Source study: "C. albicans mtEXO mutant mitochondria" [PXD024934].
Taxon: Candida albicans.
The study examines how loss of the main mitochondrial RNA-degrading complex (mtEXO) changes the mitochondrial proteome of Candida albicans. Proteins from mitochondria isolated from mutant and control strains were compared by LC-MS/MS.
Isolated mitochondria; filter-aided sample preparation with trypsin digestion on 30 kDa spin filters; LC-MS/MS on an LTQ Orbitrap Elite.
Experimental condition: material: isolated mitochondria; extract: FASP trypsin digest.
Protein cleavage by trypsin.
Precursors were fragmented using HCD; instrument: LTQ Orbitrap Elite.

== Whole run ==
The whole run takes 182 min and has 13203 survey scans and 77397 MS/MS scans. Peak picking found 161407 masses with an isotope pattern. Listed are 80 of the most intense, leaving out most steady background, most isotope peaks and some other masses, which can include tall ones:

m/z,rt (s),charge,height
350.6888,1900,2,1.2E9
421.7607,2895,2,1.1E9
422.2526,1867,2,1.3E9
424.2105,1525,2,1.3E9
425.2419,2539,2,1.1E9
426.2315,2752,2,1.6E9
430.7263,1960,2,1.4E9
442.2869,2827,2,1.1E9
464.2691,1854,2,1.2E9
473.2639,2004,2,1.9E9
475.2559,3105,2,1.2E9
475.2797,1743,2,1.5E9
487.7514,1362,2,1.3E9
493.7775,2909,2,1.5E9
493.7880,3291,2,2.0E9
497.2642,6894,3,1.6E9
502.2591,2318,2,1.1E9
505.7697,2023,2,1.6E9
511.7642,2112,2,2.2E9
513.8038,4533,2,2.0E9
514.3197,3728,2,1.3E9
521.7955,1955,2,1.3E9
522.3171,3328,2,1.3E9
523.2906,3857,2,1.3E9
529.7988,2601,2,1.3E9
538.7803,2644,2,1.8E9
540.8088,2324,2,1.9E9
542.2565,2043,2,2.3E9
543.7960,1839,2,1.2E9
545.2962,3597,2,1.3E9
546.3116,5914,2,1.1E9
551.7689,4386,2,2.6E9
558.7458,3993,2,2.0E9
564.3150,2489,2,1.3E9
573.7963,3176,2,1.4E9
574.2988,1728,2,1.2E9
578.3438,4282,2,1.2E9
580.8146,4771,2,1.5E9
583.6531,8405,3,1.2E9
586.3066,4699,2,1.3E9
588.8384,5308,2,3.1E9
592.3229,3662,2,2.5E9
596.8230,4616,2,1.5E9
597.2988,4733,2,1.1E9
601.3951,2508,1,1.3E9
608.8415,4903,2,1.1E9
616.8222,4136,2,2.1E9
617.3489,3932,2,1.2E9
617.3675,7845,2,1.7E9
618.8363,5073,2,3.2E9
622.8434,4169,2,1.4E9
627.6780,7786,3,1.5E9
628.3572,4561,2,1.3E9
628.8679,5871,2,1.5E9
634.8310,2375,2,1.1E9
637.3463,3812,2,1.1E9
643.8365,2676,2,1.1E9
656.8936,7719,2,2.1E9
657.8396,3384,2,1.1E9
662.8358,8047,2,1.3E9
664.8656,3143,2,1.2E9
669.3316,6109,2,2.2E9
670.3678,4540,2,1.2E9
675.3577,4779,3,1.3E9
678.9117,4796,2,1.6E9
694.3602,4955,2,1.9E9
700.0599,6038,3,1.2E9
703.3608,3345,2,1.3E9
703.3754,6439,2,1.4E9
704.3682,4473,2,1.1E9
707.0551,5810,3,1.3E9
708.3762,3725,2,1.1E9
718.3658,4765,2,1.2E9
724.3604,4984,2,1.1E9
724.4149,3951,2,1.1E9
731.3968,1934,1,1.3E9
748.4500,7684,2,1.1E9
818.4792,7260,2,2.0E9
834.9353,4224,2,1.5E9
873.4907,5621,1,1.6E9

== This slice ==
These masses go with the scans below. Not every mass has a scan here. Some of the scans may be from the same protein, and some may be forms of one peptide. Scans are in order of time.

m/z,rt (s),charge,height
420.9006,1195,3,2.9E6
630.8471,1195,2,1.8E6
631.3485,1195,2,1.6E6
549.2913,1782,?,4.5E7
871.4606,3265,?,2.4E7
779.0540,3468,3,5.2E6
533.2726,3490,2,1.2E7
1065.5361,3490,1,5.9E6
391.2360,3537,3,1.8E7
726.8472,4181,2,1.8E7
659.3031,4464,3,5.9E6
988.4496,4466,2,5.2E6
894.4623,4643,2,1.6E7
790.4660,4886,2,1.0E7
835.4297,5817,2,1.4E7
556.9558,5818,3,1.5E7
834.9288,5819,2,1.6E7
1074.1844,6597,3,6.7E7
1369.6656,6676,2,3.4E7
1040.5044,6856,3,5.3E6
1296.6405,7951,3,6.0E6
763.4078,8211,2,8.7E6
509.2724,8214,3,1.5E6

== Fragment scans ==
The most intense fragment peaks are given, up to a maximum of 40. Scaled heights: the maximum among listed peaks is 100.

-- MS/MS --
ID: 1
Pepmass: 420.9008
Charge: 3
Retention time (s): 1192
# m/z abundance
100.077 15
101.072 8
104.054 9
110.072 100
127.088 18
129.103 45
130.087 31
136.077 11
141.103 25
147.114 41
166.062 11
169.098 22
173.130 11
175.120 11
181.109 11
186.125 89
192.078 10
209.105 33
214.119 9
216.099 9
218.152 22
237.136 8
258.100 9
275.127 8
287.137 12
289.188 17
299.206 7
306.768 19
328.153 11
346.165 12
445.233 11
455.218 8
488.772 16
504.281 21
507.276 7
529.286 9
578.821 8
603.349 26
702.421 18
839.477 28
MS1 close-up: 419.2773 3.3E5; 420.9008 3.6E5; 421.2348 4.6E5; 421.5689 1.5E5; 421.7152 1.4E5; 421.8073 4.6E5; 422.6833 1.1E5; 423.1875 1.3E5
Rank 1: NVAHHVVSQAAK, 0.99
Source protein: Meiotic recombination directing protein (MSC7, A0A1D8PHY1)
Peaks accounted for:
147.11	y1
218.15	y2
289.19	y3
504.28	y5
603.35	y6
702.42	y7
839.48	y8
488.77	y9 2+
214.12	b2
129.10	y1-H2O
130.09	y1-NH3
186.13	a2
181.11	int. AH-CO
209.11	int. AH
216.10	int. SQ
237.14	int. HV
275.13	int. HH
287.14	int. SQA
346.17	int. AHH
445.23	int. VAHH
101.07	imm Q
110.07	imm H

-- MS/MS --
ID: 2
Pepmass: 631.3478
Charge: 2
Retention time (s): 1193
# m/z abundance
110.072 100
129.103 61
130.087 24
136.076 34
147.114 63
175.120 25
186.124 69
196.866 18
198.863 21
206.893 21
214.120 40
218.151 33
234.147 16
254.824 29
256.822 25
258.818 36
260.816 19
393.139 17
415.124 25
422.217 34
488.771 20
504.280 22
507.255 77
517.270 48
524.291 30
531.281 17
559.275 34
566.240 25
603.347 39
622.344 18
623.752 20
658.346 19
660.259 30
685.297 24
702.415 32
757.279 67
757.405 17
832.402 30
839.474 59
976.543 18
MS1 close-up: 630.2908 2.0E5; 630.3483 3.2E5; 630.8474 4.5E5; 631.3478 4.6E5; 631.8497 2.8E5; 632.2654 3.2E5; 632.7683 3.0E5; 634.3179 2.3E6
Rank 1: NVAHHVVSQAAK isolated at M+1, 0.99
Source protein: Meiotic recombination directing protein (MSC7, A0A1D8PHY1)
Peaks accounted for:
147.11	y1
218.15	y2
504.28	y5
603.35	y6
702.42	y7
839.47	y8
976.54	y9
488.77	y9 2+
524.29	y10 2+
214.12	b2
422.22	b4
559.28	b5
658.35	b6
757.41	b7
129.10	y1-H2O
130.09	y1-NH3
186.12	a2
531.28	a5
110.07	imm H

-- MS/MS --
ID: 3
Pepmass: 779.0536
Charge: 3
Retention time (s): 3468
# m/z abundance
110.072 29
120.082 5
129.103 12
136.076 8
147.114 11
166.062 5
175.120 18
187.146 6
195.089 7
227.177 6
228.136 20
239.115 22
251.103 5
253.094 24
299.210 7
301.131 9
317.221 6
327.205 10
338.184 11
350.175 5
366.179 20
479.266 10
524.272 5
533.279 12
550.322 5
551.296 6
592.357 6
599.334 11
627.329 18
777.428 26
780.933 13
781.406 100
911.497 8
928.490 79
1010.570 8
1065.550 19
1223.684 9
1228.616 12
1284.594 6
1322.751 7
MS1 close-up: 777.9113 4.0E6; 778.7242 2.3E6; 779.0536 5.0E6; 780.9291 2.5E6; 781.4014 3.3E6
Rank 1: DHLLIVSNSAGTDDDINHAQAK isolated at M+1, 0.90
Source protein: Phosphatidylglycerophosphatase (CAALFM_C601340CA, A0A1D8PPL4)
Peaks accounted for:
147.11	y1
1284.59	y12
253.09	b2
366.18	b3
479.27	b4
592.36	b5
129.10	y1-H2O
338.18	a3
110.07	imm H

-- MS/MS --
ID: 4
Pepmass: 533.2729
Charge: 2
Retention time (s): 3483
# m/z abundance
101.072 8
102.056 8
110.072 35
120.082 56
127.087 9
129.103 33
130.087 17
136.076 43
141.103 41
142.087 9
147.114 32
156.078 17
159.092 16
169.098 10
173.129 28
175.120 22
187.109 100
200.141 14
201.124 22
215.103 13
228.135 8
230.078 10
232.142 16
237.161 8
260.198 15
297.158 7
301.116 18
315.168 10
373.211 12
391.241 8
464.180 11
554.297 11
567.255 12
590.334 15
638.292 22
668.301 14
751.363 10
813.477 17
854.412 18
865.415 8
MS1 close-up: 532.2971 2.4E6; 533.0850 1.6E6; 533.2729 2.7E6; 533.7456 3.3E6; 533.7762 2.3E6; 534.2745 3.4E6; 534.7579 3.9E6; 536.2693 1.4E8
Rank 1: SLNIAGYDGR, 0.99
Source protein: Meiotic recombination directing protein (MSC7, A0A1D8PHY1)
Peaks accounted for:
175.12	y1
232.14	y2
567.26	y5
638.29	y6
865.42	y8
201.12	b2
315.17	b3
297.16	b3-H2O
173.13	a2
136.08	imm Y

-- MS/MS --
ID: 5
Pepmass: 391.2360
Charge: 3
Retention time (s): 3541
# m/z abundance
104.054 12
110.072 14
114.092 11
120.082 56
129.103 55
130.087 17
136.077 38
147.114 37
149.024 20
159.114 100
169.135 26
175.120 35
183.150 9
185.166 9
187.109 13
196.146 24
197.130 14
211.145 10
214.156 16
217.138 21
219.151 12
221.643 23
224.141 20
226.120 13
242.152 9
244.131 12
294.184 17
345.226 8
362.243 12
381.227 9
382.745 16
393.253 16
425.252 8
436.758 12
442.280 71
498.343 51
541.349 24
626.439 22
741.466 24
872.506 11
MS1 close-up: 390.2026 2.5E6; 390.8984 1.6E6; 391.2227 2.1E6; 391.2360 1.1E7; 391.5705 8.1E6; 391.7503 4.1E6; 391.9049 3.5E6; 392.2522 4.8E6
Rank 1: SVIMDKPLLR, 0.99
Source protein: Meiotic recombination directing protein (MSC7, A0A1D8PHY1)
Peaks accounted for:
175.12	y1
498.34	y4
626.44	y5
741.47	y6
872.51	y7
436.76	y7 2+
187.11	b2
159.11	a2
104.05	imm M

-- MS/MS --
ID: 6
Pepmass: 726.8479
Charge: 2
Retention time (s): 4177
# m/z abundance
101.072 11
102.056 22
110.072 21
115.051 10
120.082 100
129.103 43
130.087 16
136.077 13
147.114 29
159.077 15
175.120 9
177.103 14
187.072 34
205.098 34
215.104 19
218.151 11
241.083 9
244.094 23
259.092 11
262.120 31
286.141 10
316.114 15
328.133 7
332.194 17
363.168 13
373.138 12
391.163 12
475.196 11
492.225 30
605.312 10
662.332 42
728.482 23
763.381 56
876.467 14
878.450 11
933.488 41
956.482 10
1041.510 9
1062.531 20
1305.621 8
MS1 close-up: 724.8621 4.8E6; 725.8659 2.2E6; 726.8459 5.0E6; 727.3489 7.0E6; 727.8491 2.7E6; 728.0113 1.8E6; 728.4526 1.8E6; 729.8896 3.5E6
Rank 1: FGGEEGLTGLC(cam)NAK, 0.99
Source protein: Meiotic recombination directing protein (MSC7, A0A1D8PHY1)
Peaks accounted for:
147.11	y1
218.15	y2
332.19	y3
492.23	y4
605.31	y5
662.33	y6
763.38	y7
876.47	y8
933.49	y9
1062.53	y10
1305.62	y13
205.10	b2
262.12	b3
391.16	b4
129.10	y1-H2O
130.09	y1-NH3
475.20	y4-NH3
177.10	a2
363.17	a4
115.05	int. GG
159.08	int. TG
187.07	int. GE
241.08	int. EE-H2O
244.09	int. GGE
259.09	int. EE
316.11	int. GEE
373.14	int. GGEE
102.06	imm E
120.08	imm F

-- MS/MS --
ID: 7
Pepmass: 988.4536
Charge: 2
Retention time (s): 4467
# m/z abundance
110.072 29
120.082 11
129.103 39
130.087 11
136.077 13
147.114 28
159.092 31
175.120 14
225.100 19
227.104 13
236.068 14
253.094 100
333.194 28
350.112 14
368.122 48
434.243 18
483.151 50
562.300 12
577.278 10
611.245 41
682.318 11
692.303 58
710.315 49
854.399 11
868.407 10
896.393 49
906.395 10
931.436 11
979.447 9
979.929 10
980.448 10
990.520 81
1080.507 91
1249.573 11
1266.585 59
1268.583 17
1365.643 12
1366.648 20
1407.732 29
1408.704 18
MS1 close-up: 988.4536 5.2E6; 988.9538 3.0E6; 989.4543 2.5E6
Rank 1: DHDDKVWPEYEQTWK, 0.99
Source protein: Phosphatidylglycerophosphatase (CAALFM_C601340CA, A0A1D8PPL4)
Peaks accounted for:
147.11	y1
333.19	y2
434.24	y3
562.30	y4
1080.51	y8
1266.59	y9
1365.64	y10
253.09	b2
368.12	b3
483.15	b4
611.25	b5
710.32	b6
896.39	b7
129.10	y1-H2O
130.09	y1-NH3
350.11	b3-H2O
692.30	b6-H2O
906.40	b14-H2O 2+
225.10	a2
682.32	a6
979.45	prec-H2O 2+
979.93	prec-NH3 2+
227.10	int. PE
110.07	imm H
136.08	imm Y
159.09	imm W
1366.65	y10 13C

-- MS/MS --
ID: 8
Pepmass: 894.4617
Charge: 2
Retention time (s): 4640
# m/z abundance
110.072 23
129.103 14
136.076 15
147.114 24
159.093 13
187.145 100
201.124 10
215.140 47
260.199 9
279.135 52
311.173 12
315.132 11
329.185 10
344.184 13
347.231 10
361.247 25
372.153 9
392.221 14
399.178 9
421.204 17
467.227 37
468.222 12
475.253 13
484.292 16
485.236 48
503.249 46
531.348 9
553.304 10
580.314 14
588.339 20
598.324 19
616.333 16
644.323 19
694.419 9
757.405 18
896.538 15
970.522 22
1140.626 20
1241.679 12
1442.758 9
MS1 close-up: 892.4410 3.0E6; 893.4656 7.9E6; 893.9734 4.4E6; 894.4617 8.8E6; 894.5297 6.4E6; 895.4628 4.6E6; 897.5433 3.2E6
Rank 1: TLESNTGINVLC(cam)HSIK isolated at M+2, 0.50; TLESN(deam)TGINVLC(cam)HSIK isolated at M+1, 0.40
Either deamidation, or the instrument picked a heavier isotope.
Source protein: Phosphatidylglycerophosphatase (CAALFM_C601340CA, A0A1D8PPL4)
Fragments explained for the leading candidate:
147.11	y1
260.20	y2
347.23	y3
484.29	y4
644.32	y5
757.41	y6
970.52	y8
1140.63	y10
1241.68	y11
1442.76	y13
215.14	b2
344.18	b3
129.10	y1-H2O
187.15	a2
201.12	int. SI
110.07	imm H

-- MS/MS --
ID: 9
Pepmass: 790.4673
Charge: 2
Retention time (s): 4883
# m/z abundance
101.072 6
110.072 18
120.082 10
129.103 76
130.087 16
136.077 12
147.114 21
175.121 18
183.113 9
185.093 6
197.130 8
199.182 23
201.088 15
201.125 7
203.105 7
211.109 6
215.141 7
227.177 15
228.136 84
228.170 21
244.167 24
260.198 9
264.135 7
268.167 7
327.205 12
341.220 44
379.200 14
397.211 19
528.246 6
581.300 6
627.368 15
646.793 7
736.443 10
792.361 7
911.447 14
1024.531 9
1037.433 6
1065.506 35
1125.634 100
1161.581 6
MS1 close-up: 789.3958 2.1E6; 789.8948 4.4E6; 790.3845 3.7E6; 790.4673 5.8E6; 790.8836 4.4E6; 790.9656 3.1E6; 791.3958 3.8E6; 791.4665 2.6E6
Rank 1: LNVKPNEIIVIGDR, 0.90
Source protein: Phosphatidylglycerophosphatase (CAALFM_C601340CA, A0A1D8PPL4)
Peaks accounted for:
175.12	y1
1125.63	y10
627.37	y11 2+
228.14	b2
327.21	b3
211.11	b2-NH3

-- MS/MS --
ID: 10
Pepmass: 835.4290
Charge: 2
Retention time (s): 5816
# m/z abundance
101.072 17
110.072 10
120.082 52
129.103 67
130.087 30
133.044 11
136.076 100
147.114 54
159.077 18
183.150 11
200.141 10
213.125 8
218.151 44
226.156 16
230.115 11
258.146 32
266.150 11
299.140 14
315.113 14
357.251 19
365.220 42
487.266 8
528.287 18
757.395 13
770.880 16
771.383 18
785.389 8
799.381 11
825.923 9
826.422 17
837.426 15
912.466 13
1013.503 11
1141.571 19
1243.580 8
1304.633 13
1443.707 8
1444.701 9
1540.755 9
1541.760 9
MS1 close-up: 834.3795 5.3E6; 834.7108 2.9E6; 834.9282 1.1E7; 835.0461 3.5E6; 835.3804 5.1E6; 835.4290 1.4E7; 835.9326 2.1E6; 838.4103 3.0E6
Rank 1: KPGC(cam)LNEITQYFAK isolated at M+1, 0.99
Source protein: Phosphatidylglycerophosphatase (CAALFM_C601340CA, A0A1D8PPL4)
Peaks accounted for:
147.11	y1
218.15	y2
365.22	y3
528.29	y4
757.40	y6
1443.71	y12
1540.76	y13
770.88	y13 2+
226.16	b2
799.38	b7
912.47	b8
1141.57	b10
1304.63	b11
129.10	y1-H2O
130.09	y1-NH3
200.14	y2-H2O
266.15	b3-NH3
771.38	a7
825.92	prec-H2O 2+
826.42	prec-NH3 2+
230.12	int. TQ
315.11	int. PGC(cam)
101.07	imm Q
120.08	imm F
133.04	imm C(cam)
136.08	imm Y
1444.70	y12 13C
1541.76	y13 13C

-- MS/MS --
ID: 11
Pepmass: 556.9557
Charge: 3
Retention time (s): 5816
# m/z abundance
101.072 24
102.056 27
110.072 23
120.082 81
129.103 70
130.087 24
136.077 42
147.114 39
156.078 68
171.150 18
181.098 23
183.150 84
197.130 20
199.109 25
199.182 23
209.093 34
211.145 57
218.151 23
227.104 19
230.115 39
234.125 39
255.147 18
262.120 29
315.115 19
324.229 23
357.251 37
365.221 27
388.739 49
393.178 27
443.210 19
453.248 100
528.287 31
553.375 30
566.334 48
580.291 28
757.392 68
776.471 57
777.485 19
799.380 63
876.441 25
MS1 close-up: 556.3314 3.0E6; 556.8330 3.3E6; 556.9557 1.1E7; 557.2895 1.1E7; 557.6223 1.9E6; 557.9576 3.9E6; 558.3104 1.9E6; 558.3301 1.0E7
Rank 1: KPGC(cam)LNEITQYFAK, 0.99
Source protein: Phosphatidylglycerophosphatase (CAALFM_C601340CA, A0A1D8PPL4)
Peaks accounted for:
147.11	y1
218.15	y2
365.22	y3
528.29	y4
757.39	y6
443.21	b4
799.38	b7
129.10	y1-H2O
130.09	y1-NH3
315.12	int. PGC(cam)
393.18	int. TQY
101.07	imm Q
102.06	imm E
120.08	imm F
136.08	imm Y

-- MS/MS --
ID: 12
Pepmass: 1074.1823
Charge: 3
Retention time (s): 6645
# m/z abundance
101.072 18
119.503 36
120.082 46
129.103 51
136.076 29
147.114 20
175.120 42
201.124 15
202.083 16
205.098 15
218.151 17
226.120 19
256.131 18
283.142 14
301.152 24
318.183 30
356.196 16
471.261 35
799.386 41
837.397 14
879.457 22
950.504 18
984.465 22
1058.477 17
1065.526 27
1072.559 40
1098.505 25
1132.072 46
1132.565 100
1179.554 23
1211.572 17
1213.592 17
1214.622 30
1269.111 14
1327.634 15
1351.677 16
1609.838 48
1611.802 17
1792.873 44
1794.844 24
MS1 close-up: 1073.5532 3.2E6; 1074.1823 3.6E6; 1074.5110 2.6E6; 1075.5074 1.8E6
Rank 1: no reliable match

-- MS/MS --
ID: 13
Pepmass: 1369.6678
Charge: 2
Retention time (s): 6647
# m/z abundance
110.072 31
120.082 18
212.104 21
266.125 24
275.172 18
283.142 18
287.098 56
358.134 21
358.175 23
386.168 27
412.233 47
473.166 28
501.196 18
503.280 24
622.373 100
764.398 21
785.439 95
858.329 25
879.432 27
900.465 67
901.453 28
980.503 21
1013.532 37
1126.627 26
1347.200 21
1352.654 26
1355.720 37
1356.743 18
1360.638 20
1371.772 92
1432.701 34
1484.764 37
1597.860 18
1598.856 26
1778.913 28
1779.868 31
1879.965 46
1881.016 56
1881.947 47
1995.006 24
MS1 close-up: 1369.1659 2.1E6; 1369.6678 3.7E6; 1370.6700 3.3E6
Rank 1: unknown
Part of the spectrum fits: GDNVDQNDPNALETQLIDYPLHQK [z=2] - y2 275.17, b3 287.10, b4 386.17, y3 412.23, b5 501.20, y9 1126.63, y13 1597.86, y17 1995.01

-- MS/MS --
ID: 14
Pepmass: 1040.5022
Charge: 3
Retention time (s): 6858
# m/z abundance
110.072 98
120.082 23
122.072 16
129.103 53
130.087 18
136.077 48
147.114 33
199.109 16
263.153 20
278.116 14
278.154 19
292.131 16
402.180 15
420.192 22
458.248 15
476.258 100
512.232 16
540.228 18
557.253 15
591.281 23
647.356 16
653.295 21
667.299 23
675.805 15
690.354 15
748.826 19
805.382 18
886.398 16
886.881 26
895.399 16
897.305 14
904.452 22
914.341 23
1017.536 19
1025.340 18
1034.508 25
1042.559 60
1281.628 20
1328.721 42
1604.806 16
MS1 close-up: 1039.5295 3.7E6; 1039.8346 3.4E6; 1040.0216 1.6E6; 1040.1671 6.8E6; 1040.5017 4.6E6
Rank 1: QYQHPNYPQGHYFEPTLLVDVDPTMK isolated at M+2, 0.95
Source protein: Meiotic recombination directing protein (MSC7, A0A1D8PHY1)
Peaks accounted for:
147.11	y1
278.15	y2
476.26	y4
591.28	y5
690.35	y6
805.38	y7
904.45	y8
1017.54	y9
1328.72	y12
292.13	b2
420.19	b3
557.25	b4
675.81	b11 2+
895.40	b14 2+
129.10	y1-H2O
130.09	y1-NH3
458.25	y4-H2O
402.18	b3-H2O
540.23	b4-NH3
667.30	b11-NH3 2+
748.83	b12-NH3 2+
886.40	b14-H2O 2+
886.88	b14-NH3 2+
199.11	int. PT
278.12	int. NY
512.23	int. HPNY
110.07	imm H
120.08	imm F
136.08	imm Y

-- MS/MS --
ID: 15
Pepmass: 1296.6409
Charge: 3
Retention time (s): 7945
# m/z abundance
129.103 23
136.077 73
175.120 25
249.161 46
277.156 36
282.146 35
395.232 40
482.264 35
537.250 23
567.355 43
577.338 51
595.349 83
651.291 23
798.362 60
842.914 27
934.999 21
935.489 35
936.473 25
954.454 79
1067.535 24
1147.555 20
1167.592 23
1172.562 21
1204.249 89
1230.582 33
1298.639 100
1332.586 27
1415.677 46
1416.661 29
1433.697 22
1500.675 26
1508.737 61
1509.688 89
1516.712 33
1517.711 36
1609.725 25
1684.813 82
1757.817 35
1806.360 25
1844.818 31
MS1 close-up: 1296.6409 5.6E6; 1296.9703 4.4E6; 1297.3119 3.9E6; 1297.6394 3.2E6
Rank 1: LYPPSISIPNEPDKIQSYC(cam)PATGQYLGVFNC(cam)TTR isolated at M+1, 0.80; LYPPSISIPN(deam)EPDKIQSYC(cam)PATGQYLGVFNC(cam)TTR, 0.10; anything else, 0.10
Either deamidation, or the instrument picked a heavier isotope.
Source protein: Meiotic recombination directing protein (MSC7, A0A1D8PHY1)
Fragments explained for the leading candidate:
175.12	y1
537.25	y4
651.29	y5
798.36	y6
954.45	y8
1067.54	y9
1230.58	y10
1415.68	y12
1516.71	y13
1684.81	y15
842.91	y15 2+
1844.82	y16
1204.25	y32 3+
277.16	b2
1806.36	b32 2+
249.16	a2
282.15	int. PPS
395.23	int. PPSI
482.26	int. PPSIS
595.35	int. PPSISI
136.08	imm Y
1517.71	y13 13C

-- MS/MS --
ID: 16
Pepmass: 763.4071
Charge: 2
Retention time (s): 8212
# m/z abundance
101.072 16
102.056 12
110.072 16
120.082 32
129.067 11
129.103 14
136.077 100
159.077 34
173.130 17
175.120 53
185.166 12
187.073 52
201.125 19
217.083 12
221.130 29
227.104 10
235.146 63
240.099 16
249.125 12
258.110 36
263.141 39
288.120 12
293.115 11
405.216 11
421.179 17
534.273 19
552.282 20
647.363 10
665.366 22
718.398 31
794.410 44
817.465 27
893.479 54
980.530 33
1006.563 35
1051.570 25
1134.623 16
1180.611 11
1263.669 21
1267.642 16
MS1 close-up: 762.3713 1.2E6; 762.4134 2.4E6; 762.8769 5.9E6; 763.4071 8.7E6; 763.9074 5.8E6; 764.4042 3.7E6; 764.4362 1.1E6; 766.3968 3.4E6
Rank 1: VYEQLVEIFTER, 0.90
Source protein: Meiotic recombination directing protein (MSC7, A0A1D8PHY1)
Peaks accounted for:
175.12	y1
405.22	y3
552.28	y4
665.37	y5
794.41	y6
893.48	y7
1006.56	y8
1134.62	y9
1263.67	y10
263.14	b2
534.27	y4-H2O
235.15	a2
221.13	int. FT-CO
249.13	int. FT
293.12	int. YE
101.07	imm Q
102.06	imm E
120.08	imm F
136.08	imm Y
Likely co-fragmented peptide: DAASEAYVAILMDR [z=2] - b2 187.07, b3 258.11, y5 647.36, y6 718.40, y7 817.47, y8 980.53, y9 1051.57, y10 1180.61, y11 1267.64

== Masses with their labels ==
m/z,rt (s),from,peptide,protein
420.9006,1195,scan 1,NVAHHVVSQAAK,MSC7
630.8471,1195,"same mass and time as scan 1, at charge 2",NVAHHVVSQAAK,MSC7
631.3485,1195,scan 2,NVAHHVVSQAAK isolated at M+1,MSC7
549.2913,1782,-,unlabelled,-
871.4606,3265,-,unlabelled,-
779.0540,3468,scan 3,DHLLIVSNSAGTDDDINHAQAK isolated at M+1,Phosphatidylglycerophosphatase (A0A1D8PPL4)
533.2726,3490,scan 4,SLNIAGYDGR,MSC7
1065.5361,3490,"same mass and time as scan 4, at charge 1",SLNIAGYDGR,MSC7
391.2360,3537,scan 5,SVIMDKPLLR,MSC7
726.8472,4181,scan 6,FGGEEGLTGLC(cam)NAK,MSC7
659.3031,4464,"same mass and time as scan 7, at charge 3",DHDDKVWPEYEQTWK,Phosphatidylglycerophosphatase (A0A1D8PPL4)
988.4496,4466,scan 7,DHDDKVWPEYEQTWK,Phosphatidylglycerophosphatase (A0A1D8PPL4)
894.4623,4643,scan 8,TLESNTGINVLC(cam)HSIK isolated at M+2 (uncertain),Phosphatidylglycerophosphatase (A0A1D8PPL4)
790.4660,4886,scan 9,LNVKPNEIIVIGDR,Phosphatidylglycerophosphatase (A0A1D8PPL4)
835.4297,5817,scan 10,KPGC(cam)LNEITQYFAK isolated at M+1,Phosphatidylglycerophosphatase (A0A1D8PPL4)
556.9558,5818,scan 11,KPGC(cam)LNEITQYFAK,Phosphatidylglycerophosphatase (A0A1D8PPL4)
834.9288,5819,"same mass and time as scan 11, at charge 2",KPGC(cam)LNEITQYFAK,Phosphatidylglycerophosphatase (A0A1D8PPL4)
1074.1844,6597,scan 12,unlabelled,-
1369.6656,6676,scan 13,unlabelled,-
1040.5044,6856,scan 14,QYQHPNYPQGHYFEPTLLVDVDPTMK isolated at M+2,MSC7
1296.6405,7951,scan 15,LYPPSISIPNEPDKIQSYC(cam)PATGQYLGVFNC(cam)TTR isolated at M+1 (uncertain),MSC7
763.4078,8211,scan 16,VYEQLVEIFTER,MSC7
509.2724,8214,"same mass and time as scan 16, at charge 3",VYEQLVEIFTER,MSC7

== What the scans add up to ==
- Scans 1, 2, 4, 5, 6, 14, 15 and 16: 7 peptides of Meiotic recombination directing protein (MSC7, A0A1D8PHY1). These scans cover residues 71-104, 303-314, 369-380, 430-455, 538-561 and 589-598 of its 614 residues.
- Scans 3, 7, 8, 9, 10 and 11: 5 peptides of Phosphatidylglycerophosphatase (CAALFM_C601340CA, A0A1D8PPL4). These scans cover residues 62-76 and 85-150 of its 205 residues.